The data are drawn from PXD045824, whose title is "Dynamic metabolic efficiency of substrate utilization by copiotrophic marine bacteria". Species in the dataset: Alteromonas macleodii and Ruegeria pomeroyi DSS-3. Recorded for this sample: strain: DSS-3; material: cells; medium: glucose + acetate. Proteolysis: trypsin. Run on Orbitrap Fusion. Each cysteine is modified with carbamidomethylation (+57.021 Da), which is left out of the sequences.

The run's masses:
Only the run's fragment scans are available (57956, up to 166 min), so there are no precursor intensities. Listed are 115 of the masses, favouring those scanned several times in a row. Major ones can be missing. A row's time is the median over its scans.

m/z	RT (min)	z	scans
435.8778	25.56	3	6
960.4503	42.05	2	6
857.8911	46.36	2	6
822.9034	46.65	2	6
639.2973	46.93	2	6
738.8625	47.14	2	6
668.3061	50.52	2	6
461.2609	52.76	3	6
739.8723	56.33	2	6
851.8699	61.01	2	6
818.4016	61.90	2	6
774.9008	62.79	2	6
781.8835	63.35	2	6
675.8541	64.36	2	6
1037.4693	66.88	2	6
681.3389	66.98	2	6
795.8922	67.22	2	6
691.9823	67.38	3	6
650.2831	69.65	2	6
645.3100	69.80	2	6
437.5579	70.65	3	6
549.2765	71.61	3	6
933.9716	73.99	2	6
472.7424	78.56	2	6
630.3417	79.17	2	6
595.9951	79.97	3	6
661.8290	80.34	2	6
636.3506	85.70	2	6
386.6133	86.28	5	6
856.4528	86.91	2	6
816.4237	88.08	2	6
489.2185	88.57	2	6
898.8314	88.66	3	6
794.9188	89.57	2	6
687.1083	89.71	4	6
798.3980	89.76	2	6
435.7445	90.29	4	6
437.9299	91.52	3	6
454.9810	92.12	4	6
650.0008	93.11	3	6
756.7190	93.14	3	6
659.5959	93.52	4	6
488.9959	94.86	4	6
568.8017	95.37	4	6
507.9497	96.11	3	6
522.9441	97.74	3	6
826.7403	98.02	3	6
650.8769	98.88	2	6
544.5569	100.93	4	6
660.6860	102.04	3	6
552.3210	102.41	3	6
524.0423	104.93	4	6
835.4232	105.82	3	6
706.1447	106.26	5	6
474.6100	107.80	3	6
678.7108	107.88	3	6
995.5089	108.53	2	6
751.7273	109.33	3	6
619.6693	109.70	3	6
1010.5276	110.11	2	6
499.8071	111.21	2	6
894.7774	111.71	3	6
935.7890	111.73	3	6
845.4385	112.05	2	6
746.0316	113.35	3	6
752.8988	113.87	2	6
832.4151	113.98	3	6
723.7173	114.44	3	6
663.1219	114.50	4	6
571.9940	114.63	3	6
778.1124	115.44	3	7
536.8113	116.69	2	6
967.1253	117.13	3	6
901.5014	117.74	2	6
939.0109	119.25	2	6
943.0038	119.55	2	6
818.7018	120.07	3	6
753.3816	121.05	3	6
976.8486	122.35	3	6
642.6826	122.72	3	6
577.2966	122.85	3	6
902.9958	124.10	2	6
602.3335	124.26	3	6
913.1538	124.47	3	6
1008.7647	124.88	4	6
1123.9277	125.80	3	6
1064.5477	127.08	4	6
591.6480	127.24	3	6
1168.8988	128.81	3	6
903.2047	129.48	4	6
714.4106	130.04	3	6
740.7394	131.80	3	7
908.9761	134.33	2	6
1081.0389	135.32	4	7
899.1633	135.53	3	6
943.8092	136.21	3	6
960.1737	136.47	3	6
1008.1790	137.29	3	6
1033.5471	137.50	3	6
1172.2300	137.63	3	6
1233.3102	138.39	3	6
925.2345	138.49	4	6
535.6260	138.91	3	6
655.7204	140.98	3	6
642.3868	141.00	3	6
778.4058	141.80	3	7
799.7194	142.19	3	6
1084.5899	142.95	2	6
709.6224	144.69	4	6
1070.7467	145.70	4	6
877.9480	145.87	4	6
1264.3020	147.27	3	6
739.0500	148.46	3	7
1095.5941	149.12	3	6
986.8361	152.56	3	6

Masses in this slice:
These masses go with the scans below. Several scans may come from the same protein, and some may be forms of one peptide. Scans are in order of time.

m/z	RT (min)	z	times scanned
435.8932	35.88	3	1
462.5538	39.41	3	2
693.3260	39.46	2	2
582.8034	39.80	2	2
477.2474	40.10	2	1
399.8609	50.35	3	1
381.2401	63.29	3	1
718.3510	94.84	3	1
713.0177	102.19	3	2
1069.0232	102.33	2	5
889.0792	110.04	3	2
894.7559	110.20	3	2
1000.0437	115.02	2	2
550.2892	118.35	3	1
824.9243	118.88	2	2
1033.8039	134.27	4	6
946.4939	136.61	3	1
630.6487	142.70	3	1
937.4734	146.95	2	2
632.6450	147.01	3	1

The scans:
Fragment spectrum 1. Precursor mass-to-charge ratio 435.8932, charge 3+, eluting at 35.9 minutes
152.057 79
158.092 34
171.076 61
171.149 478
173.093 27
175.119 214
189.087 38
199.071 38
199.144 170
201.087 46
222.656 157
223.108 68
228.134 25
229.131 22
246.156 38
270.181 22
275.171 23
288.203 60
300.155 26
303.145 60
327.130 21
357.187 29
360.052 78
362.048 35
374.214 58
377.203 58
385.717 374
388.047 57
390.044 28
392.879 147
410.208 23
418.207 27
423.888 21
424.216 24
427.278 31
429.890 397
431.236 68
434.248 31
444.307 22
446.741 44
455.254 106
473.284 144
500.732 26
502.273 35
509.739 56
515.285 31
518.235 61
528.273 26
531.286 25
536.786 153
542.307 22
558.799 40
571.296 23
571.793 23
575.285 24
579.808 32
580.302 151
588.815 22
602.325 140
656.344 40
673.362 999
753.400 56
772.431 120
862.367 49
Interpretation: ESYRPNDRIR (99%)
From: Transcription termination/antitermination protein NusA (nusA, Q5LWL2)
What each peak is: [(175.119, "y1+ +R"), (288.203, "y2+ +I"), (444.307, "y3+ +R"), (222.656, "y3++"), (385.717, "y6++ +PND"), (588.815, "y9++ +SYR"), (392.879, "y9+++"), (862.367, "b7+"), (509.739, "b8++ +R"), (158.092, "y1-NH3+"), (427.278, "y3-NH3+"), (542.307, "y4-NH3+"), (656.344, "y5-NH3+"), (753.400, "y6-NH3+"), (377.203, "y6-NH3++"), (455.254, "y7-NH3++"), (536.786, "y8-NH3++"), (579.808, "y9-H2O++"), (580.302, "y9-NH3++"), (199.071, "b2-H2O+"), (518.235, "b4-H2O+"), (500.732, "b8-H2O++"), (189.087, "a2+"), (429.890, "p-H2O+++"), (327.130, "int. PND")]
Probably mixed in: VVAEVQAR/2 at m/z 436.25, with b2+ 199.144, y2+ 246.156, b3+ 270.181, y3+ 374.214, y4+ 473.284, y5+ 602.325, y6+ 673.362, y7+ 772.431

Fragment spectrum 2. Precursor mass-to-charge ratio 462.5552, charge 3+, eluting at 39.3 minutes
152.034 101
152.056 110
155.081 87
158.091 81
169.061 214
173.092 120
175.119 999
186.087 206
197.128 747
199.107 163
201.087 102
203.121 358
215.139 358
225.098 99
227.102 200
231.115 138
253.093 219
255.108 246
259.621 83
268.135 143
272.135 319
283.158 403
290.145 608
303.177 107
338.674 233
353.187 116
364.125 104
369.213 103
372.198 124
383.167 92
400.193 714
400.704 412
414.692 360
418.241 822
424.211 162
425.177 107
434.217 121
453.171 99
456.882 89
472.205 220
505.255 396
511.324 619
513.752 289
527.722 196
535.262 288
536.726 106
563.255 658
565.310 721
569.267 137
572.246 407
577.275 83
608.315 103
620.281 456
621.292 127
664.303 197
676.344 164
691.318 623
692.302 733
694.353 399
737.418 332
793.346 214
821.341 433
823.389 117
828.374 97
Interpretation: DRQYEEFKDR (90%)
From: Transcription termination/antitermination protein NusA (nusA, Q5LWL2)
What each peak is: [(175.119, "y1+ +R"), (290.145, "y2+ +D"), (418.241, "y3+ +K"), (565.310, "y4+ +F"), (283.158, "y4++"), (694.353, "y5+ +E"), (823.389, "y6+ +E"), (424.211, "y9+++ +RQY"), (272.135, "b2+ +DR"), (400.193, "b3+ +Q"), (563.255, "b4+ +Y"), (692.302, "b5+ +E"), (821.341, "b6+ +E"), (158.091, "y1-NH3+"), (676.344, "y5-H2O+"), (338.674, "y5-H2O++"), (255.108, "b2-NH3+"), (383.167, "b3-NH3+"), (372.198, "a3+"), (535.262, "a4+"), (664.303, "a5+"), (793.346, "a6+"), (456.882, "p-NH3+++"), (577.275, "int. RQYE")]
Probably mixed in: EIAEDHADAMQR/3 at m/z 462.54, with y2+ 303.177, y3+ 434.217, y4+ 505.255, y5+ 620.281, y6+ 691.318, y7+ 828.374

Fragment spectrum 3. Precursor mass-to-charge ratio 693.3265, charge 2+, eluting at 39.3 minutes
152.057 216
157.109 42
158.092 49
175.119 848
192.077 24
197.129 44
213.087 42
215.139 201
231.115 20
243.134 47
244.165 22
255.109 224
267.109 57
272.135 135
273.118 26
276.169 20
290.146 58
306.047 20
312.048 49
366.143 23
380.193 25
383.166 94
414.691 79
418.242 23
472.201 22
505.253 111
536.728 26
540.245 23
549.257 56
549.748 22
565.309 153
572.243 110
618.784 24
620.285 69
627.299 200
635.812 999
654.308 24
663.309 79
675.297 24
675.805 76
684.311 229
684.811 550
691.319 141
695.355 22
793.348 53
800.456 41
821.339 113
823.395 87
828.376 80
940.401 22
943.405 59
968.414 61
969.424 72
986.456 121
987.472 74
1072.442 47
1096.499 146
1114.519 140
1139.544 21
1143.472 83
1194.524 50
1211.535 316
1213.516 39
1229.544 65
The same neutral mass as scan 2, in a different charge state and at about the same time. Shared peaks include scan 2's b2+, b6+, y1+, y2+, y3+, y4+ and y6+.
Interpretation: DRQYEEFKDR (99%)
From: Transcription termination/antitermination protein NusA (nusA, Q5LWL2)
What each peak is: [(175.119, "y1+ +R"), (290.146, "y2+ +D"), (418.242, "y3+ +K"), (565.309, "y4+ +F"), (823.395, "y6+ +EE"), (986.456, "y7+ +Y"), (1114.519, "y8+ +Q"), (635.812, "y9++ +R"), (272.135, "b2+ +DR"), (821.339, "b6+"), (968.414, "b7+ +F"), (1096.499, "b8+ +K"), (1211.535, "b9+ +D"), (157.109, "y1-H2O+"), (158.092, "y1-NH3+"), (273.118, "y2-NH3+"), (969.424, "y7-NH3+"), (627.299, "y9-NH3++"), (255.109, "b2-NH3+"), (383.166, "b3-NH3+"), (540.245, "b8-NH3++"), (793.348, "a6+"), (684.811, "p-NH3++"), (276.169, "int. FK")]

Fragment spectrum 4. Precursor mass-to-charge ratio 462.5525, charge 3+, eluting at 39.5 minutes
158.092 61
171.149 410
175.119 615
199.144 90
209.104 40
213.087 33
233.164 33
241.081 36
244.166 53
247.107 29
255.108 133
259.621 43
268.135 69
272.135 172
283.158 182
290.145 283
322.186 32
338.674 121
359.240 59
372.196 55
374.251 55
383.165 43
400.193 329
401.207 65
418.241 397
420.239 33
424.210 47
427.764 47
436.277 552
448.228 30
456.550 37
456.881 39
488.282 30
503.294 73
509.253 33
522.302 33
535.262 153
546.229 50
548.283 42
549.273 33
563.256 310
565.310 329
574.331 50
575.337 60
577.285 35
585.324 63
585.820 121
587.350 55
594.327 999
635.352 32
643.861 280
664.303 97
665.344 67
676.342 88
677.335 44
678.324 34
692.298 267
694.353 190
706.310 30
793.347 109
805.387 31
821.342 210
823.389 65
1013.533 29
Same neutral mass as scan 3, at another charge and at about the same time. Recurring here: scan 3's b2+, b6+, y1+, y2+, y3+, y4+ and y6+.
Interpretation: DRQYEEFKDR (99%)
From: Transcription termination/antitermination protein NusA (nusA, Q5LWL2)
What each peak is: [(175.119, "y1+ +R"), (290.145, "y2+ +D"), (418.241, "y3+ +K"), (565.310, "y4+ +F"), (283.158, "y4++"), (694.353, "y5+ +E"), (823.389, "y6+ +E"), (424.210, "y9+++ +RQY"), (272.135, "b2+ +DR"), (400.193, "b3+ +Q"), (563.256, "b4+ +Y"), (692.298, "b5+ +E"), (821.342, "b6+ +E"), (158.092, "y1-NH3+"), (548.283, "y4-NH3+"), (676.342, "y5-H2O+"), (338.674, "y5-H2O++"), (805.387, "y6-H2O+"), (255.108, "b2-NH3+"), (383.165, "b3-NH3+"), (546.229, "b4-NH3+"), (372.196, "a3+"), (535.262, "a4+"), (664.303, "a5+"), (793.347, "a6+"), (456.550, "p-H2O+++"), (456.881, "p-NH3+++"), (448.228, "int. RQY")]

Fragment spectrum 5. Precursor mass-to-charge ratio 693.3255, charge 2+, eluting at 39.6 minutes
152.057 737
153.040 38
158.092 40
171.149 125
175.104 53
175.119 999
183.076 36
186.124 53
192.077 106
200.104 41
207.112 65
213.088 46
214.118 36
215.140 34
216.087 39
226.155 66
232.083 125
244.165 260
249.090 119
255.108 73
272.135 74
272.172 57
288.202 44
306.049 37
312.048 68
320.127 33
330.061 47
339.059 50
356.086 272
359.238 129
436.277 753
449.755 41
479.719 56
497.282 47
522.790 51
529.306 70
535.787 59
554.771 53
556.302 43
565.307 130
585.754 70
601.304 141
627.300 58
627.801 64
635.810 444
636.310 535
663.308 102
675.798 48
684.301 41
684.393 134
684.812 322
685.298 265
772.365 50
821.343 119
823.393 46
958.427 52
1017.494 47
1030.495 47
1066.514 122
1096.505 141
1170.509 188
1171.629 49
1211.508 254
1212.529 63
Same neutral mass as scan 4, at another charge and at about the same time. Recurring here: that scan's b2+, b6+, y1+, y4+ and y6+.
Interpretation: DRQYEEFKDR (98%)
From: Transcription termination/antitermination protein NusA (nusA, Q5LWL2)
What each peak is: [(175.119, "y1+ +R"), (565.307, "y4+ +FKD"), (823.393, "y6+ +EE"), (635.810, "y9++ +RQY"), (272.135, "b2+ +DR"), (821.343, "b6+"), (1096.505, "b8+ +FK"), (158.092, "y1-NH3+"), (627.300, "y9-NH3++"), (255.108, "b2-NH3+"), (684.812, "p-NH3++"), (627.801, "y9-NH3++ M+1"), (636.310, "y9++ M+1")]

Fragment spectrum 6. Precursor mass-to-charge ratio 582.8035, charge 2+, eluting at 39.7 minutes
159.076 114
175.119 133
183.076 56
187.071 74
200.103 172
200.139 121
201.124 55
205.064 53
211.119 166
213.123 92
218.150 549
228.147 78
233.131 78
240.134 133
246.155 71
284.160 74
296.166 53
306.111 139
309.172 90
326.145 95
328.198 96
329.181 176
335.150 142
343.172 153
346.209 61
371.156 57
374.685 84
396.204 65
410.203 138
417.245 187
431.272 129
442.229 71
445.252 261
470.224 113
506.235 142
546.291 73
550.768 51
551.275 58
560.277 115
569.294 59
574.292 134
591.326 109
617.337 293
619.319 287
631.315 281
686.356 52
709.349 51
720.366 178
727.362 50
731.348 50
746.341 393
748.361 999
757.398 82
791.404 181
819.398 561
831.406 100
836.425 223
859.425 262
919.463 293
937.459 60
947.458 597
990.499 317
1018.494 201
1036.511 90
Interpretation: ARDYLEAQAK (99%)
From: Transcription termination/antitermination protein NusA (nusA, Q5LWL2)
What each peak is: [(218.150, "y2+ +AK"), (346.209, "y3+ +Q"), (417.245, "y4+ +A"), (546.291, "y5+ +E"), (937.459, "y8+ +DYL"), (228.147, "b2+ +AR"), (343.172, "b3+ +D"), (506.235, "b4+ +Y"), (619.319, "b5+ +L"), (748.361, "b6+ +E"), (374.685, "b6++"), (819.398, "b7+ +A"), (410.203, "b7++"), (947.458, "b8+ +Q"), (1018.494, "b9+ +A"), (200.139, "y2-H2O+"), (201.124, "y2-NH3+"), (328.198, "y3-H2O+"), (329.181, "y3-NH3+"), (211.119, "b2-NH3+"), (326.145, "b3-NH3+"), (591.326, "a5+"), (720.366, "a6+"), (791.404, "a7+"), (919.463, "a8+"), (990.499, "a9+"), (574.292, "p-NH3++"), (200.103, "int. AQ"), (442.229, "int. LEAQ")]

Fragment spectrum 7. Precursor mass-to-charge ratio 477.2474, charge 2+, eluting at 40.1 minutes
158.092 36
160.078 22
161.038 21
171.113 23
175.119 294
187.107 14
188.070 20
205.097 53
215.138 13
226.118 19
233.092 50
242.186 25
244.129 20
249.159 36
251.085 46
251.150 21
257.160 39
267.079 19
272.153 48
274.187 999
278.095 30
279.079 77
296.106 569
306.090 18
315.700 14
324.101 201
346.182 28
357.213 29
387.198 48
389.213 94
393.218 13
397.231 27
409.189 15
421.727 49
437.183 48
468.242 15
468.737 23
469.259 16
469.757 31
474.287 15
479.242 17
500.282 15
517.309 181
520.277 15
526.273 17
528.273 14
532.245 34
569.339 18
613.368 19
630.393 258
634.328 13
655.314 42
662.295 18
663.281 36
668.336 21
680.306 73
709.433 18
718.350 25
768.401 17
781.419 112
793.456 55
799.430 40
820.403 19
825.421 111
Interpretation: CYIKDVR (99%)
From: Transcription termination/antitermination protein NusA (nusA, Q5LWL2)
What each peak is: [(175.119, "y1+ +R"), (274.187, "y2+ +V"), (389.213, "y3+ +D"), (517.309, "y4+ +K"), (630.393, "y5+ +I"), (315.700, "y5++"), (793.456, "y6+ +Y"), (397.231, "y6++"), (324.101, "b2+ +CY"), (437.183, "b3+ +I"), (680.306, "b5+ +KD"), (158.092, "y1-NH3+"), (257.160, "y2-NH3+"), (500.282, "y4-NH3+"), (613.368, "y5-NH3+"), (306.090, "b2-H2O+"), (662.295, "b5-H2O+"), (663.281, "b5-NH3+"), (296.106, "a2+"), (409.189, "a3+"), (468.242, "p-H2O++"), (468.737, "p-NH3++"), (242.186, "int. IK"), (244.129, "int. KD"), (357.213, "int. IKD"), (520.277, "int. YIKD")]

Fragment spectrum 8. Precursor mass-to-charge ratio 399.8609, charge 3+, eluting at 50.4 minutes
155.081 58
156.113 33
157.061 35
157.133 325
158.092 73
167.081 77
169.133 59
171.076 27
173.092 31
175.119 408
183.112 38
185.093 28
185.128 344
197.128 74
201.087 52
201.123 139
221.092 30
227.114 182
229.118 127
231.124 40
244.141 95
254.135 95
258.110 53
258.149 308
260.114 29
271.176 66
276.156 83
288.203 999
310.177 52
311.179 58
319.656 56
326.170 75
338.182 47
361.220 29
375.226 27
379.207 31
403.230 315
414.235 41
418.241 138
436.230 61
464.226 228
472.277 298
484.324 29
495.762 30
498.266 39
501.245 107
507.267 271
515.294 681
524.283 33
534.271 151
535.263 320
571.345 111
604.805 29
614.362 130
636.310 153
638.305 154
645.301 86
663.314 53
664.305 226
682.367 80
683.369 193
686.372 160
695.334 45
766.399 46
Interpretation: SRYGAEMDIR (99%)
From: Transcription termination/antitermination protein NusA (nusA, Q5LWL2)
What each peak is: [(175.119, "y1+ +R"), (288.203, "y2+ +I"), (403.230, "y3+ +D"), (534.271, "y4+ +M"), (663.314, "y5+ +E"), (244.141, "b2+ +SR"), (464.226, "b4+ +YG"), (535.263, "b5+ +A"), (664.305, "b6+ +E"), (158.092, "y1-NH3+"), (271.176, "y2-NH3+"), (645.301, "y5-H2O+"), (227.114, "b2-NH3+"), (379.207, "a3+"), (436.230, "a4+"), (507.267, "a5+"), (636.310, "a6+"), (258.110, "int. GAE")]
Probably mixed in: IDVPVEK/2 at m/z 400.23, with b2+ 229.118, y2+ 276.156, y3+ 375.226, y4+ 472.277, y5+ 571.345, y6+ 686.372

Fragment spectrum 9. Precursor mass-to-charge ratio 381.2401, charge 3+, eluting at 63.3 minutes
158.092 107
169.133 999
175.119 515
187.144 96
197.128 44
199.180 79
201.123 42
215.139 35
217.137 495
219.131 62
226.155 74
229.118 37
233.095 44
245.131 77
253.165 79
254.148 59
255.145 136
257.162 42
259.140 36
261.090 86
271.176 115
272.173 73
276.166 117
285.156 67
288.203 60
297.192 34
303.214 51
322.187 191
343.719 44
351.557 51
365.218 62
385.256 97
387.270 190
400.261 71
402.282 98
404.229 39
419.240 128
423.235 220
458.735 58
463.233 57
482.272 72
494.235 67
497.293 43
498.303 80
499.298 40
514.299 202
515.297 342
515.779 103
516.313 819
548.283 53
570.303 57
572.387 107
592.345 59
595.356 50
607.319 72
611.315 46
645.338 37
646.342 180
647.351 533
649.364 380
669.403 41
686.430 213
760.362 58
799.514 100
Interpretation: AGTIINGLVKR (99%)
From: Transcription termination/antitermination protein NusA (nusA, Q5LWL2)
What each peak is: [(175.119, "y1+ +R"), (303.214, "y2+ +K"), (402.282, "y3+ +V"), (572.387, "y5+ +GL"), (686.430, "y6+ +N"), (343.719, "y6++"), (799.514, "y7+ +I"), (400.261, "y7++"), (158.092, "y1-NH3+"), (385.256, "y3-NH3+"), (669.403, "y6-NH3+")]
Probably mixed in: LLRPDEPFR/3 at m/z 381.55, with y2+ 322.187, y3+ 419.240, y4+ 548.283, b5+ 595.356, y6+ 760.362

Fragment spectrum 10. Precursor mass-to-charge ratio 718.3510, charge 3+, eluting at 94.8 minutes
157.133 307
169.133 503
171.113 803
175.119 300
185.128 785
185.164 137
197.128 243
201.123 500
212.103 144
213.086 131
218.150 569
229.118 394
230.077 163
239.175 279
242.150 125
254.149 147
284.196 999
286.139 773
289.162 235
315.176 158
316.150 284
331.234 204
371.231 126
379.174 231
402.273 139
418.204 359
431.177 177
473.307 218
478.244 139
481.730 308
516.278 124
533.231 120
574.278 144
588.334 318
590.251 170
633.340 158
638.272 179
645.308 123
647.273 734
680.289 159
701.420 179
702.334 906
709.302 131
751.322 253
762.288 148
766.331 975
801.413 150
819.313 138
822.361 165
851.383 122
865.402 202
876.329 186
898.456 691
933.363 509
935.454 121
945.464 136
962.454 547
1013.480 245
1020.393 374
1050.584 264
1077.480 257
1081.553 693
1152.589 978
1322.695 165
Interpretation: IAVISYDNSIDPVGACVGM[Oxidation]R (99%)
From: Transcription termination/antitermination protein NusA (nusA, Q5LWL2)
What each peak is: [(175.119, "y1+ +R"), (379.174, "y3+ +GM[Oxidation]"), (478.244, "y4+ +V"), (638.272, "y5+ +C"), (766.331, "y7+ +GA"), (865.402, "y8+ +V"), (962.454, "y9+ +P"), (481.730, "y9++"), (1077.480, "y10+ +D"), (185.128, "b2+ +IA"), (284.196, "b3+ +V"), (315.176, "y3-CH4SO+"), (574.278, "y5-CH4SO+"), (645.308, "y6-CH4SO+"), (702.334, "y7-CH4SO+"), (898.456, "y9-CH4SO+"), (1013.480, "y10-CH4SO+"), (945.464, "b9-H2O+"), (157.133, "a2+"), (254.149, "int. PVG"), (316.150, "int. SID"), (371.231, "int. AVIS")]
Probably mixed in: AVDLSDLIDNDSRNPNLSGGGDGGDENR/4 at m/z 718.83, with b2+ 171.113, b3+ 286.139, y2+ 289.162, y3+ 418.204, y4+ 533.231, y5+ 590.251, y6+ 647.273, y10+ 933.363, y11+ 1020.393

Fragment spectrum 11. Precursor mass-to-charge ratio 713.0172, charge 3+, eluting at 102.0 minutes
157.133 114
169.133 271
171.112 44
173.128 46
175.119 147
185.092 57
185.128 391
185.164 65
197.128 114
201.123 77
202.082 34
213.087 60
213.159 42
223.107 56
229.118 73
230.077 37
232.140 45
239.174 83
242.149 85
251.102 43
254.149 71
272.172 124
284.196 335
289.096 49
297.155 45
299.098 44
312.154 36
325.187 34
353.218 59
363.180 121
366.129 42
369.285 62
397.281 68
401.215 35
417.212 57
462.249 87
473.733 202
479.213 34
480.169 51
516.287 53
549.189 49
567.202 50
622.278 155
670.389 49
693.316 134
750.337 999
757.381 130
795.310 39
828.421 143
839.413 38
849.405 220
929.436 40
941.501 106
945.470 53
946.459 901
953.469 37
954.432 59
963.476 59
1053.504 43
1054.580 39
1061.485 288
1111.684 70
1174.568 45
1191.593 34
Compared with scan 10, the neutral mass is about 16.00 Da lighter. Recurring here: scan 10's b2+, b3+ and y1+. Moved by the same mass: scan 10's y3+ to 363.180, y4+ to 462.249, y5+ to 622.278, y7+ to 750.337, y8+ to 849.405.
Interpretation: IAVISYDNSIDPVGACVGMR (99%)
From: Transcription termination/antitermination protein NusA (nusA, Q5LWL2)
What each peak is: [(175.119, "y1+ +R"), (363.180, "y3+ +GM"), (462.249, "y4+ +V"), (622.278, "y5+ +C"), (693.316, "y6+ +A"), (750.337, "y7+ +G"), (849.405, "y8+ +V"), (946.459, "y9+ +P"), (473.733, "y9++"), (1061.485, "y10+ +D"), (1174.568, "y11+ +I"), (185.128, "b2+ +IA"), (284.196, "b3+ +V"), (397.281, "b4+ +I"), (963.476, "b9+"), (1191.593, "b11+ +ID"), (929.436, "y9-NH3+"), (945.470, "b9-H2O+"), (157.133, "a2+"), (369.285, "a4+"), (169.133, "int. PV-CO"), (171.112, "int. AV"), (173.128, "int. IS-CO"), (185.092, "int. DP-CO"), (185.164, "int. VI-CO"), (197.128, "int. PV"), (201.123, "int. IS"), (202.082, "int. NS"), (213.087, "int. DP"), (213.159, "int. VI"), (223.107, "int. SY-CO"), (229.118, "int. ID"), (230.077, "int. DN"), (251.102, "int. SY"), (254.149, "int. PVG"), (289.096, "int. GAC"), (312.154, "int. DPV"), (325.187, "int. PVGA"), (366.129, "int. SYD"), (479.213, "int. ISYD"), (480.169, "int. SYDN")]

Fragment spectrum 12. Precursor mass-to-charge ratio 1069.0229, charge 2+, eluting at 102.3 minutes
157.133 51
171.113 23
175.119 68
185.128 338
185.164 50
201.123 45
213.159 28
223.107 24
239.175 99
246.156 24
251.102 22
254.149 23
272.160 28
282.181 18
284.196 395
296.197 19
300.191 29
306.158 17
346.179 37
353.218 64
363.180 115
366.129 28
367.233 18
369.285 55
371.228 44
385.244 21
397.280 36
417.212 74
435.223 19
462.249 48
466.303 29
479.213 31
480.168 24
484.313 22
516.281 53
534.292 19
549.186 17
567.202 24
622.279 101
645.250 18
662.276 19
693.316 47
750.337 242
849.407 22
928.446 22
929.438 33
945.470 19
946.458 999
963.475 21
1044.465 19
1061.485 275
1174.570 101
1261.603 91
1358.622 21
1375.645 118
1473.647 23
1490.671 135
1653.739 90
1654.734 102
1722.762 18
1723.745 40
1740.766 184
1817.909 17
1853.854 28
Same neutral mass as scan 11, in a different charge state and at about the same time. Recurring here: scan 11's y4+, y5+, y6+, y7+, y8+, y9+, y10+ and y11+.
Interpretation: IAVISYDNSIDPVGACVGMR (99%)
From: Transcription termination/antitermination protein NusA (nusA, Q5LWL2)
What each peak is: [(175.119, "y1+ +R"), (306.158, "y2+ +M"), (363.180, "y3+ +G"), (462.249, "y4+ +V"), (622.279, "y5+ +C"), (693.316, "y6+ +A"), (750.337, "y7+ +G"), (849.407, "y8+ +V"), (946.458, "y9+ +P"), (1061.485, "y10+ +D"), (1174.570, "y11+ +I"), (1261.603, "y12+ +S"), (1375.645, "y13+ +N"), (1490.671, "y14+ +D"), (1653.739, "y15+ +Y"), (1740.766, "y16+ +S"), (1853.854, "y17+ +I"), (185.128, "b2+ +IA"), (284.196, "b3+ +V"), (397.280, "b4+ +I"), (484.313, "b5+ +S"), (963.475, "b9+"), (929.438, "y9-NH3+"), (1044.465, "y10-NH3+"), (1358.622, "y13-NH3+"), (1473.647, "y14-NH3+"), (1722.762, "y16-H2O+"), (1723.745, "y16-NH3+"), (466.303, "b5-H2O+"), (945.470, "b9-H2O+"), (157.133, "a2+"), (369.285, "a4+"), (171.113, "int. AV"), (185.164, "int. VI-CO"), (201.123, "int. IS"), (213.159, "int. VI"), (223.107, "int. SY-CO"), (251.102, "int. SY"), (254.149, "int. PVG"), (282.181, "int. VIS-H2O"), (300.191, "int. VIS"), (366.129, "int. SYD"), (371.228, "int. AVIS"), (479.213, "int. ISYD"), (1654.734, "y15+ M+1")]

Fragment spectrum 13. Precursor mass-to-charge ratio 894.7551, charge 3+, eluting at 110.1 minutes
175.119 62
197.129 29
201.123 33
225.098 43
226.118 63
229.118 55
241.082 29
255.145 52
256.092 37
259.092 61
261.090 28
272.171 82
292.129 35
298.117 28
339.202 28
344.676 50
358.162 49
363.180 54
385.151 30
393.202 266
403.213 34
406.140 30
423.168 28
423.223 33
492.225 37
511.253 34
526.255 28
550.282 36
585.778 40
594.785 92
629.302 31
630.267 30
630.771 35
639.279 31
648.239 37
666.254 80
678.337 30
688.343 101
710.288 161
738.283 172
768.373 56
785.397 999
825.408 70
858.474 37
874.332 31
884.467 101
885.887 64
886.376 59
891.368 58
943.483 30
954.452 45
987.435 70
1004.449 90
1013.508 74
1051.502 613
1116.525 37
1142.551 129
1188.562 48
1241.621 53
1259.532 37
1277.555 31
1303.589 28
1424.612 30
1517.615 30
Interpretation: QYMENP[Oxidation]QIGDTFVEEVPPVEMGR picked at isotope +1 (80%); or QYM[Oxidation]ENPQIGDTFVEEVPPVEMGR picked at isotope +1 (10%)
From: Transcription termination/antitermination protein NusA (nusA, Q5LWL2)
What each peak is, assuming the first: [(175.119, "y1+ +R"), (363.180, "y3+ +MG"), (492.225, "y4+ +E"), (688.343, "y6+ +PV"), (344.676, "y6++"), (785.397, "y7+ +P"), (393.202, "y7++"), (884.467, "y8+ +V"), (1013.508, "y9+ +E"), (1142.551, "y10+ +E"), (1241.621, "y11+ +V"), (292.129, "b2+ +QY"), (423.168, "b3+ +M"), (666.254, "b5+ +EN"), (768.373, "y7-NH3+"), (406.140, "b3-NH3+"), (648.239, "b5-H2O+"), (197.129, "int. VP"), (201.123, "int. VE-CO"), (229.118, "int. VE"), (241.082, "int. EE-H2O"), (259.092, "int. EE"), (261.090, "int. ME"), (358.162, "int. VEE"), (423.223, "int. EVPP")]

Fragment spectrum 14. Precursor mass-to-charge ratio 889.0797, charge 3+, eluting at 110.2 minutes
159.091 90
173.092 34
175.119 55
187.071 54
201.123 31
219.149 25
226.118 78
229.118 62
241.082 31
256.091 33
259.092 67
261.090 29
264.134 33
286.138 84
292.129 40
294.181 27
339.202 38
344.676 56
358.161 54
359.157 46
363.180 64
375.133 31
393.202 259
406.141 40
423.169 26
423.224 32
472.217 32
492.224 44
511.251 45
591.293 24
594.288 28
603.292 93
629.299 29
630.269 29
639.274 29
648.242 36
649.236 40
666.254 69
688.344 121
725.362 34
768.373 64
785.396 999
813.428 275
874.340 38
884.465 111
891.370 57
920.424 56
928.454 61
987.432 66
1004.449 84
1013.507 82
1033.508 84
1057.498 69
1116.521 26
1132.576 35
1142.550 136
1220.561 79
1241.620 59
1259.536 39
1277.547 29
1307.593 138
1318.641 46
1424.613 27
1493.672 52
Interpretation: QYMENPQIGDTFVEEVPPVEMGR (99%)
From: Transcription termination/antitermination protein NusA (nusA, Q5LWL2)
What each peak is: [(175.119, "y1+ +R"), (363.180, "y3+ +MG"), (492.224, "y4+ +E"), (591.293, "y5+ +V"), (688.344, "y6+ +P"), (344.676, "y6++"), (785.396, "y7+ +P"), (393.202, "y7++"), (884.465, "y8+ +V"), (1013.507, "y9+ +E"), (1142.550, "y10+ +E"), (1241.620, "y11+ +V"), (292.129, "b2+ +QY"), (423.169, "b3+ +M"), (666.254, "b5+ +EN"), (891.370, "b7+ +PQ"), (1004.449, "b8+ +I"), (1277.547, "b11+ +GDT"), (1424.613, "b12+ +F"), (768.373, "y7-NH3+"), (406.141, "b3-NH3+"), (648.242, "b5-H2O+"), (874.340, "b7-NH3+"), (1259.536, "b11-H2O+"), (264.134, "a2+"), (201.123, "int. VE-CO"), (226.118, "int. PQ"), (229.118, "int. VE"), (241.082, "int. EE-H2O"), (259.092, "int. EE"), (261.090, "int. ME"), (286.138, "int. IGD"), (294.181, "int. VPP"), (339.202, "int. PQI"), (358.161, "int. VEE"), (375.133, "int. MEN"), (423.224, "int. EVPP"), (511.251, "int. PQIGD")]

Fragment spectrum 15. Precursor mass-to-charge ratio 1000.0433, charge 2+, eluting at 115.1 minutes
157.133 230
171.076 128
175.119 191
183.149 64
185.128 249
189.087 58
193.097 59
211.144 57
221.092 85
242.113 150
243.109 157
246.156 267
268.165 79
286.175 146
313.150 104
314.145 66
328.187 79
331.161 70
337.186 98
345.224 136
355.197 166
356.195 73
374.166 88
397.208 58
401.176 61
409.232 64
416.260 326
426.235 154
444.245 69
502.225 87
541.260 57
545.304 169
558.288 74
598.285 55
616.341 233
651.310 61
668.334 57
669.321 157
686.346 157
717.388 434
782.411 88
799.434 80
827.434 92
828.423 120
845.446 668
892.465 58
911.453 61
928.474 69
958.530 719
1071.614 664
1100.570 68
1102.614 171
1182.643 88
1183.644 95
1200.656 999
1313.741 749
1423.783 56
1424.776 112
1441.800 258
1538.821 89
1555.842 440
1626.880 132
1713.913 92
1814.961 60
Interpretation: AITSANQLELLQTAEAVAR (99%)
From: Transcription termination/antitermination protein NusA (nusA, Q5LWL2)
What each peak is: [(175.119, "y1+ +R"), (246.156, "y2+ +A"), (345.224, "y3+ +V"), (416.260, "y4+ +A"), (545.304, "y5+ +E"), (616.341, "y6+ +A"), (717.388, "y7+ +T"), (845.446, "y8+ +Q"), (958.530, "y9+ +L"), (1071.614, "y10+ +L"), (1200.656, "y11+ +E"), (1313.741, "y12+ +L"), (1441.800, "y13+ +Q"), (1555.842, "y14+ +N"), (1626.880, "y15+ +A"), (1713.913, "y16+ +S"), (1814.961, "y17+ +T"), (185.128, "b2+ +AI"), (286.175, "b3+ +T"), (444.245, "b5+ +SA"), (558.288, "b6+ +N"), (686.346, "b7+ +Q"), (799.434, "b8+ +L"), (928.474, "b9+ +E"), (827.434, "y8-H2O+"), (828.423, "y8-NH3+"), (1182.643, "y11-H2O+"), (1423.783, "y13-H2O+"), (1424.776, "y13-NH3+"), (1538.821, "y14-NH3+"), (268.165, "b3-H2O+"), (355.197, "b4-H2O+"), (426.235, "b5-H2O+"), (541.260, "b6-NH3+"), (668.334, "b7-H2O+"), (669.321, "b7-NH3+"), (911.453, "b9-NH3+"), (157.133, "a2+"), (171.076, "int. TS-H2O"), (189.087, "int. TS"), (243.109, "int. NQ"), (314.145, "int. ANQ"), (356.195, "int. NQL"), (374.166, "int. TSAN"), (401.176, "int. SANQ"), (1183.644, "y11-H2O+ M+1")]

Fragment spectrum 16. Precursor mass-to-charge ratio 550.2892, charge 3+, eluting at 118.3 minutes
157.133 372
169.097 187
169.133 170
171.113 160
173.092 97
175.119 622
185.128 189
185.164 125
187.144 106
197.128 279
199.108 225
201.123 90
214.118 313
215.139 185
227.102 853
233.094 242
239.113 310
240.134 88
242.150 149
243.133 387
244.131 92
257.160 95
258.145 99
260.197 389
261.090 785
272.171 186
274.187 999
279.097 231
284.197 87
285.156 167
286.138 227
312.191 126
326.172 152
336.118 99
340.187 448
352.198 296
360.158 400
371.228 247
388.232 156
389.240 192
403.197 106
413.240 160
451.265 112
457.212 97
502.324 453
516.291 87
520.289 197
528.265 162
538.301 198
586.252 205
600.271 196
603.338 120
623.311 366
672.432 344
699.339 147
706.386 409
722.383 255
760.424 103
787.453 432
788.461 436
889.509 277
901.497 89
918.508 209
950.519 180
Interpretation: MEVPEIYDGIIEIK (99%)
From: Transcription termination/antitermination protein NusA (nusA, Q5LWL2)
What each peak is: [(260.197, "y2+ +IK"), (389.240, "y3+ +E"), (502.324, "y4+ +I"), (672.432, "y6+ +GI"), (787.453, "y7+ +D"), (950.519, "y8+ +Y"), (261.090, "b2+ +ME"), (360.158, "b3+ +V"), (457.212, "b4+ +P"), (586.252, "b5+ +E"), (699.339, "b6+ +I"), (371.228, "y3-H2O+"), (233.094, "a2+"), (284.197, "int. GII"), (286.138, "int. DGI"), (326.172, "int. EVP"), (336.118, "int. YDG"), (340.187, "int. PEI"), (413.240, "int. GIIE")]
Probably mixed in: THLVSPAMAAAAALTGKLTDVR/4 at m/z 549.30, with y1+ 175.119, b2+ 239.113, y2+ 274.187, b3+ 352.198, b4+ 451.265, b5+ 538.301, b7+ 706.386, y7+ 788.461, y8+ 889.509

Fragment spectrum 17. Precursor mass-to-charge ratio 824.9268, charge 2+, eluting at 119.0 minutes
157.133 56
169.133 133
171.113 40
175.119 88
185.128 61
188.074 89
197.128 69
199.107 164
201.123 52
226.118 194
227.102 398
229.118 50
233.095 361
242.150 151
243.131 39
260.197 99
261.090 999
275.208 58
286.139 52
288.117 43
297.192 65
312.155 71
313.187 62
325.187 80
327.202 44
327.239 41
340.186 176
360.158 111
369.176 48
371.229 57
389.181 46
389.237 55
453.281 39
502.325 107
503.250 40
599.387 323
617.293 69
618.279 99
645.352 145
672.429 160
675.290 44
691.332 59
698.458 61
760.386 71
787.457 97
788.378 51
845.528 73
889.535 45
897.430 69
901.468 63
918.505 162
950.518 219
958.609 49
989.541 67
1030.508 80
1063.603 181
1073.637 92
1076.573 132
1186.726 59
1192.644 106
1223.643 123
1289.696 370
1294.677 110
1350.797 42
Same neutral mass as scan 16, in a different charge state. Recurring here: scan 16's b2+, b3+, y2+, y3+, y4+, y6+, y7+ and y8+.
Interpretation: MEVPEIYDGIIEIK (99%)
From: Transcription termination/antitermination protein NusA (nusA, Q5LWL2)
What each peak is: [(260.197, "y2+ +IK"), (389.237, "y3+ +E"), (502.325, "y4+ +I"), (672.429, "y6+ +GI"), (787.457, "y7+ +D"), (950.518, "y8+ +Y"), (1063.603, "y9+ +I"), (1192.644, "y10+ +E"), (1289.696, "y11+ +P"), (645.352, "y11++"), (261.090, "b2+ +ME"), (360.158, "b3+ +V"), (371.229, "y3-H2O+"), (233.095, "a2+"), (169.133, "int. VP-CO"), (171.113, "int. GI"), (197.128, "int. VP"), (199.107, "int. PE-CO"), (201.123, "int. EV-CO"), (227.102, "int. PE"), (229.118, "int. EV"), (243.131, "int. EI"), (286.139, "int. DGI"), (340.186, "int. PEI"), (503.250, "int. PEIY"), (618.279, "int. PEIYD")]
Probably mixed in: AIGLAFSAPVVGLYDR/2 at m/z 824.96, with y1+ 175.119, b2+ 185.128, b3+ 242.150, y8+ 918.505, y9+ 989.541, y10+ 1076.573, y11+ 1223.643, y12+ 1294.677

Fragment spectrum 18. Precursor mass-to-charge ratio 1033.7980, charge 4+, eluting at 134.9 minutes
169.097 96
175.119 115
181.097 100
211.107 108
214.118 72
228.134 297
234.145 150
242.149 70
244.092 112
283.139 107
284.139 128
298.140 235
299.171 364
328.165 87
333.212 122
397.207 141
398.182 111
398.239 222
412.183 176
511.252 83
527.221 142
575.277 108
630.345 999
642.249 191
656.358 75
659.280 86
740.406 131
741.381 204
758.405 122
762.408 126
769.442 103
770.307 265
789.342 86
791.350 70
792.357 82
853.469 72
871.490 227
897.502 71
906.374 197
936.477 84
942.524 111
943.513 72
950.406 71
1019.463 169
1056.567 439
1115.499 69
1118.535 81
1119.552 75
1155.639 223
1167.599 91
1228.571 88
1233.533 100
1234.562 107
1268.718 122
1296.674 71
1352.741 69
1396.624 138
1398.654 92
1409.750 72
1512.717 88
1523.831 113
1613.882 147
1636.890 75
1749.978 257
Interpretation: VQAVVNELQGEKIDIIPWNEDQPTFLVNALQPAEVSK (99%)
From: Transcription termination/antitermination protein NusA (nusA, Q5LWL2)
What each peak is: [(234.145, "y2+ +SK"), (333.212, "y3+ +V"), (630.345, "y6+ +PAE"), (758.405, "y7+ +Q"), (871.490, "y8+ +L"), (942.524, "y9+ +A"), (1056.567, "y10+ +N"), (1155.639, "y11+ +V"), (1268.718, "y12+ +L"), (1613.882, "y15+ +PTF"), (228.134, "b2+ +VQ"), (299.171, "b3+ +A"), (398.239, "b4+ +V"), (853.469, "b8+"), (1167.599, "b11+ +QGE"), (762.408, "b14++ +KID"), (1636.890, "b15+ +I"), (1749.978, "b16+ +I"), (741.381, "y7-NH3+"), (1296.674, "y23-NH3++"), (211.107, "b2-NH3+"), (169.097, "int. PA"), (214.118, "int. VN"), (242.149, "int. LQ"), (244.092, "int. NE"), (284.139, "int. PW"), (298.140, "int. PAE"), (397.207, "int. PAEV"), (398.182, "int. PWN"), (527.221, "int. PWNE"), (642.249, "int. PWNED"), (770.307, "int. PWNEDQ")]

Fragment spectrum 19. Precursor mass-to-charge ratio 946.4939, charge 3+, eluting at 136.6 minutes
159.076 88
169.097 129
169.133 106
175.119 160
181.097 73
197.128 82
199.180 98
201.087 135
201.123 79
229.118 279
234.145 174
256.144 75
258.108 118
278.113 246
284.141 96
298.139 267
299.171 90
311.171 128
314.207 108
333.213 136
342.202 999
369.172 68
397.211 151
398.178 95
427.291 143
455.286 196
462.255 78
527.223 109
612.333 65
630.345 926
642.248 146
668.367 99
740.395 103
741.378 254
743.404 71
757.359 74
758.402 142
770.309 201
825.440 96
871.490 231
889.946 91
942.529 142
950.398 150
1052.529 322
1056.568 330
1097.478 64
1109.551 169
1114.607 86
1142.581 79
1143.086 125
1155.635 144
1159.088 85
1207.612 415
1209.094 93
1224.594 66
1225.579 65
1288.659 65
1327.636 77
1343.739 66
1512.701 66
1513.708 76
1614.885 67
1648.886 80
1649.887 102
Compared with scan 18, the neutral mass is about 1294.70 Da lighter. The peaks in common include that scan's y2+, y3+, y6+, y7+, y8+, y9+, y10+ and y11+. Moved by the same mass: that scan's b16+ to 455.286 (b4+ here).
Interpretation: IDIIPWNEDQPTFLVNALQPAEVSK (99%)
From: Transcription termination/antitermination protein NusA (nusA, Q5LWL2)
What each peak is: [(234.145, "y2+ +SK"), (333.213, "y3+ +V"), (462.255, "y4+ +E"), (630.345, "y6+ +PA"), (758.402, "y7+ +Q"), (871.490, "y8+ +L"), (942.529, "y9+ +A"), (1056.568, "y10+ +N"), (1155.635, "y11+ +V"), (229.118, "b2+ +ID"), (342.202, "b3+ +I"), (455.286, "b4+ +I"), (1224.594, "b10+"), (612.333, "y6-H2O+"), (740.395, "y7-H2O+"), (741.378, "y7-NH3+"), (201.123, "a2+"), (314.207, "a3+"), (427.291, "a4+"), (169.097, "int. PA"), (201.087, "int. AE"), (256.144, "int. PW-CO"), (284.141, "int. PW"), (298.139, "int. PAE"), (299.171, "int. NAL"), (397.211, "int. PAEV"), (527.223, "int. PWNE"), (642.248, "int. PWNED"), (770.309, "int. PWNEDQ")]

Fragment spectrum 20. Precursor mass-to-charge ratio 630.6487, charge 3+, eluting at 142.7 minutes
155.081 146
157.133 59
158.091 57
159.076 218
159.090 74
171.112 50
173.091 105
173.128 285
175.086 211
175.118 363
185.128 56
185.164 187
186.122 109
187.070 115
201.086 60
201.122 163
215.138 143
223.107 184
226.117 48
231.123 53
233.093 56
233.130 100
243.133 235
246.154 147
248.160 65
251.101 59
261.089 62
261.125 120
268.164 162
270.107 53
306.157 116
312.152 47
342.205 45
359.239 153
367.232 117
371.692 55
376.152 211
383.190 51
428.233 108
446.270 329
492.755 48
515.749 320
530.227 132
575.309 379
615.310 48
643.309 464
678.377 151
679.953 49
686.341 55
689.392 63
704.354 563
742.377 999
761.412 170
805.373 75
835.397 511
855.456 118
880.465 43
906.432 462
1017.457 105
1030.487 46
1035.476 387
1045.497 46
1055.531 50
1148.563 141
Interpretation: M[Oxidation]IDPGLVIEAMEESLAR (99%)
From: Transcription termination/antitermination protein NusA (nusA, Q5LWL2)
What each peak is: [(175.118, "y1+ +R"), (246.154, "y2+ +A"), (359.239, "y3+ +L"), (446.270, "y4+ +S"), (575.309, "y5+ +E"), (704.354, "y6+ +E"), (835.397, "y7+ +M"), (906.432, "y8+ +A"), (1035.476, "y9+ +E"), (1148.563, "y10+ +I"), (261.125, "b2+ +M[Oxidation]I"), (376.152, "b3+ +D"), (530.227, "b5+ +PG"), (643.309, "b6+ +L"), (742.377, "b7+ +V"), (855.456, "b8+ +I"), (1055.531, "b10+ +EA"), (158.091, "y1-NH3+"), (686.341, "y6-H2O+"), (1017.457, "y9-H2O+"), (615.310, "y11-H2O++"), (312.152, "b3-CH4SO+"), (678.377, "b7-CH4SO+"), (233.130, "a2+"), (155.081, "int. PG"), (157.133, "int. LA-CO"), (171.112, "int. GL"), (173.091, "int. EA-CO"), (173.128, "int. SL-CO"), (185.128, "int. LA"), (201.086, "int. EA"), (201.122, "int. SL"), (215.138, "int. IE-CO"), (233.093, "int. ME-CO"), (243.133, "int. IE"), (261.089, "int. ME"), (268.164, "int. PGL"), (270.107, "int. DPG"), (367.232, "int. PGLV"), (383.190, "int. IDPG")]

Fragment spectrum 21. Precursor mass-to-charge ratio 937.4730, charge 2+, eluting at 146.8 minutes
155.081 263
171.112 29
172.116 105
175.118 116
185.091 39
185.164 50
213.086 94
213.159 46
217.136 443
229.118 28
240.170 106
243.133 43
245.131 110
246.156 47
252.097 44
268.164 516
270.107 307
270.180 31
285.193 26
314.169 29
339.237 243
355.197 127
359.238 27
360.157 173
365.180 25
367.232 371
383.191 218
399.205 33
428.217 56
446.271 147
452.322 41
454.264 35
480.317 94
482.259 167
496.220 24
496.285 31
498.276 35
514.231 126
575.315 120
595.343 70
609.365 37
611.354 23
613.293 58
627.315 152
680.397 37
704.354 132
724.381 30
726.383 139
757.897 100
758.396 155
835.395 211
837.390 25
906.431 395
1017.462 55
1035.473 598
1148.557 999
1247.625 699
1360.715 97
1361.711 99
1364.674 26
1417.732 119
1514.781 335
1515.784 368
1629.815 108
Against scan 20, the neutral mass is about 15.99 Da lighter. The peaks in common include that scan's y3+, y4+, y5+, y6+, y7+, y8+, y9+ and y10+. Moved by the same mass: scan 20's b2+ to 245.131, b3+ to 360.157, b5+ to 514.231, b6+ to 627.315, b7+ to 726.383.
Interpretation: MIDPGLVIEAMEESLAR (99%)
From: Transcription termination/antitermination protein NusA (nusA, Q5LWL2)
What each peak is: [(175.118, "y1+ +R"), (246.156, "y2+ +A"), (359.238, "y3+ +L"), (446.271, "y4+ +S"), (575.315, "y5+ +E"), (704.354, "y6+ +E"), (835.395, "y7+ +M"), (906.431, "y8+ +A"), (1035.473, "y9+ +E"), (1148.557, "y10+ +I"), (1247.625, "y11+ +V"), (1360.715, "y12+ +L"), (1417.732, "y13+ +G"), (1514.781, "y14+ +P"), (757.897, "y14++"), (1629.815, "y15+ +D"), (245.131, "b2+ +MI"), (360.157, "b3+ +D"), (514.231, "b5+ +PG"), (627.315, "b6+ +L"), (726.383, "b7+ +V"), (1017.462, "y9-H2O+"), (496.220, "b5-H2O+"), (217.136, "a2+"), (155.081, "int. PG"), (171.112, "int. GL"), (185.091, "int. DP-CO"), (185.164, "int. LV-CO"), (213.086, "int. DP"), (213.159, "int. LV"), (229.118, "int. ID"), (243.133, "int. IE"), (268.164, "int. PGL"), (270.107, "int. DPG"), (270.180, "int. GLV"), (314.169, "int. IEA"), (367.232, "int. PGLV"), (383.191, "int. IDPG"), (480.317, "int. PGLVI"), (758.396, "y14++ M+1"), (1361.711, "y12+ M+1"), (1515.784, "y14+ M+1")]

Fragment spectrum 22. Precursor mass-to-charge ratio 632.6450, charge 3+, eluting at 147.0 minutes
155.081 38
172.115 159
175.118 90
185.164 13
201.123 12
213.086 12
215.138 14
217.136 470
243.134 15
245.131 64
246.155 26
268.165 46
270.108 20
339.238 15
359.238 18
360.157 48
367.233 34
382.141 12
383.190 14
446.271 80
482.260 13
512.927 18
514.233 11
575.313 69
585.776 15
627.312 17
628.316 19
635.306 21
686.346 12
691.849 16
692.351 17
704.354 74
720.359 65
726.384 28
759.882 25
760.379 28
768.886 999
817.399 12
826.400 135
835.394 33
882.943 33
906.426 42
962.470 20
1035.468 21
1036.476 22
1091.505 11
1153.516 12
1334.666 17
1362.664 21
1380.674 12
Against scan 21, this peptide measures about 21.98 Da heavier. Shared peaks include that scan's y1+, y2+, y3+, y4+, y5+, y6+, y7+ and y8+. Moved by the same mass, divided by the ion's charge: scan 21's y14++ to 768.886.
Interpretation: MIDPGLVIEAMEESLAR plus a sodium ion in place of a proton (+21.982 Da), site not determined (90%)
From: Transcription termination/antitermination protein NusA (nusA, Q5LWL2)
What each peak is: [(175.118, "y1+ +R"), (246.155, "y2+ +A"), (359.238, "y3+ +L"), (446.271, "y4+ +S"), (575.313, "y5+ +E"), (704.354, "y6+ +E"), (835.394, "y7+ +M"), (906.426, "y8+ +A"), (585.776, "y10++ +IE[Cation:Na]"), (635.306, "y11++ +V"), (691.849, "y12++ +L"), (720.359, "y13++ +G"), (768.886, "y14++ +P"), (512.927, "y14+++"), (826.400, "y15++ +D"), (882.943, "y16++ +I"), (245.131, "b2+ +MI"), (360.157, "b3+ +D"), (514.233, "b5+ +PG"), (627.312, "b6+ +L"), (726.384, "b7+ +V"), (686.346, "y6-H2O+"), (1153.516, "y10-NH3+"), (759.882, "y14-H2O++"), (760.379, "y14-NH3++"), (217.136, "a2+"), (155.081, "int. PG"), (201.123, "int. SL"), (213.086, "int. DP"), (268.165, "int. PGL"), (270.108, "int. DPG"), (367.233, "int. PGLV"), (383.190, "int. IDPG"), (692.351, "y12++ M+1")]

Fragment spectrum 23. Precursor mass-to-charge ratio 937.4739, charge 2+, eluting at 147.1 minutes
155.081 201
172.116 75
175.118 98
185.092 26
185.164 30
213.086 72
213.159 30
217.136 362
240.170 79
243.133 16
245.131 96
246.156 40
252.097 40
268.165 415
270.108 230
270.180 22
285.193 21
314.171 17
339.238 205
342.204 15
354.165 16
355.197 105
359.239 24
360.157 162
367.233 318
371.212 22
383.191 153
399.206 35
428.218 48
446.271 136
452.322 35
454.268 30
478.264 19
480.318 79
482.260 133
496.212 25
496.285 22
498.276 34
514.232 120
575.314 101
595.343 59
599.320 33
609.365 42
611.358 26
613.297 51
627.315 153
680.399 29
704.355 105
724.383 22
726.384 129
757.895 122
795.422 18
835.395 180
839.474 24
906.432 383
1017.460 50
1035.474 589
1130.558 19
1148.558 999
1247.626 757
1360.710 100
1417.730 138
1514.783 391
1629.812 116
Same precursor as scan 21 and at about the same time. The peaks in common include that scan's y9+, y10+, y11+, y12+, y13+, y14+, y14++ and y15+.
Interpretation: MIDPGLVIEAMEESLAR (99%)
From: Transcription termination/antitermination protein NusA (nusA, Q5LWL2)
What each peak is: [(175.118, "y1+ +R"), (246.156, "y2+ +A"), (359.239, "y3+ +L"), (446.271, "y4+ +S"), (575.314, "y5+ +E"), (704.355, "y6+ +E"), (835.395, "y7+ +M"), (906.432, "y8+ +A"), (1035.474, "y9+ +E"), (1148.558, "y10+ +I"), (1247.626, "y11+ +V"), (1360.710, "y12+ +L"), (1417.730, "y13+ +G"), (1514.783, "y14+ +P"), (757.895, "y14++"), (1629.812, "y15+ +D"), (245.131, "b2+ +MI"), (360.157, "b3+ +D"), (514.232, "b5+ +PG"), (627.315, "b6+ +L"), (726.384, "b7+ +V"), (839.474, "b8+ +I"), (1017.460, "y9-H2O+"), (1130.558, "y10-H2O+"), (217.136, "a2+"), (599.320, "a6+"), (155.081, "int. PG"), (185.092, "int. DP-CO"), (185.164, "int. LV-CO"), (213.086, "int. DP"), (213.159, "int. LV"), (243.133, "int. IE"), (268.165, "int. PGL"), (270.108, "int. DPG"), (270.180, "int. GLV"), (314.171, "int. IEA"), (367.233, "int. PGLV"), (383.191, "int. IDPG"), (480.318, "int. PGLVI")]

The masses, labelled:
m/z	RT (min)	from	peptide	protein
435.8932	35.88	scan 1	ESYRPNDRIR	nusA
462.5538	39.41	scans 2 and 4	DRQYEEFKDR	nusA
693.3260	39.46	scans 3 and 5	DRQYEEFKDR	nusA
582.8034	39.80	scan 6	ARDYLEAQAK	nusA
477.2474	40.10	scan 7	CYIKDVR	nusA
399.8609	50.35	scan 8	SRYGAEMDIR	nusA
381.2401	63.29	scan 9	AGTIINGLVKR	nusA
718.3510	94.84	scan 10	IAVISYDNSIDPVGACVGM[Oxidation]R	nusA
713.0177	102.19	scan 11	IAVISYDNSIDPVGACVGMR	nusA
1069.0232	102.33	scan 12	IAVISYDNSIDPVGACVGMR	nusA
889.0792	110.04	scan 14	QYMENPQIGDTFVEEVPPVEMGR	nusA
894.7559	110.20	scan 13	QYMENP[Oxidation]QIGDTFVEEVPPVEMGR picked at isotope +1 (site uncertain)	nusA
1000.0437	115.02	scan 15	AITSANQLELLQTAEAVAR	nusA
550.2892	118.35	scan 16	MEVPEIYDGIIEIK	nusA
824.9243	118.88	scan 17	MEVPEIYDGIIEIK	nusA
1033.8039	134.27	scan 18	VQAVVNELQGEKIDIIPWNEDQPTFLVNALQPAEVSK	nusA
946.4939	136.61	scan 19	IDIIPWNEDQPTFLVNALQPAEVSK	nusA
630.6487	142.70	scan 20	M[Oxidation]IDPGLVIEAMEESLAR	nusA
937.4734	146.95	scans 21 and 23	MIDPGLVIEAMEESLAR	nusA
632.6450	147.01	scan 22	MIDPGLVIEAMEESLAR plus a sodium ion in place of a proton (+21.982 Da), site not determined	nusA

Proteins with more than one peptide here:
- Scans 1, 2, 3, 4, 5, 6, 7, 8, 9, 10, 11, 12, 13, 14, 15, 16, 17, 18, 19, 20, 21, 22 and 23: 13 peptides of Transcription termination/antitermination protein NusA (nusA, Q5LWL2). These scans cover residues 2-20, 23-39, 43-52, 90-112, 132-152, 178-194, 218-231, 243-262, 266-302 and 417-426 of its 541 residues.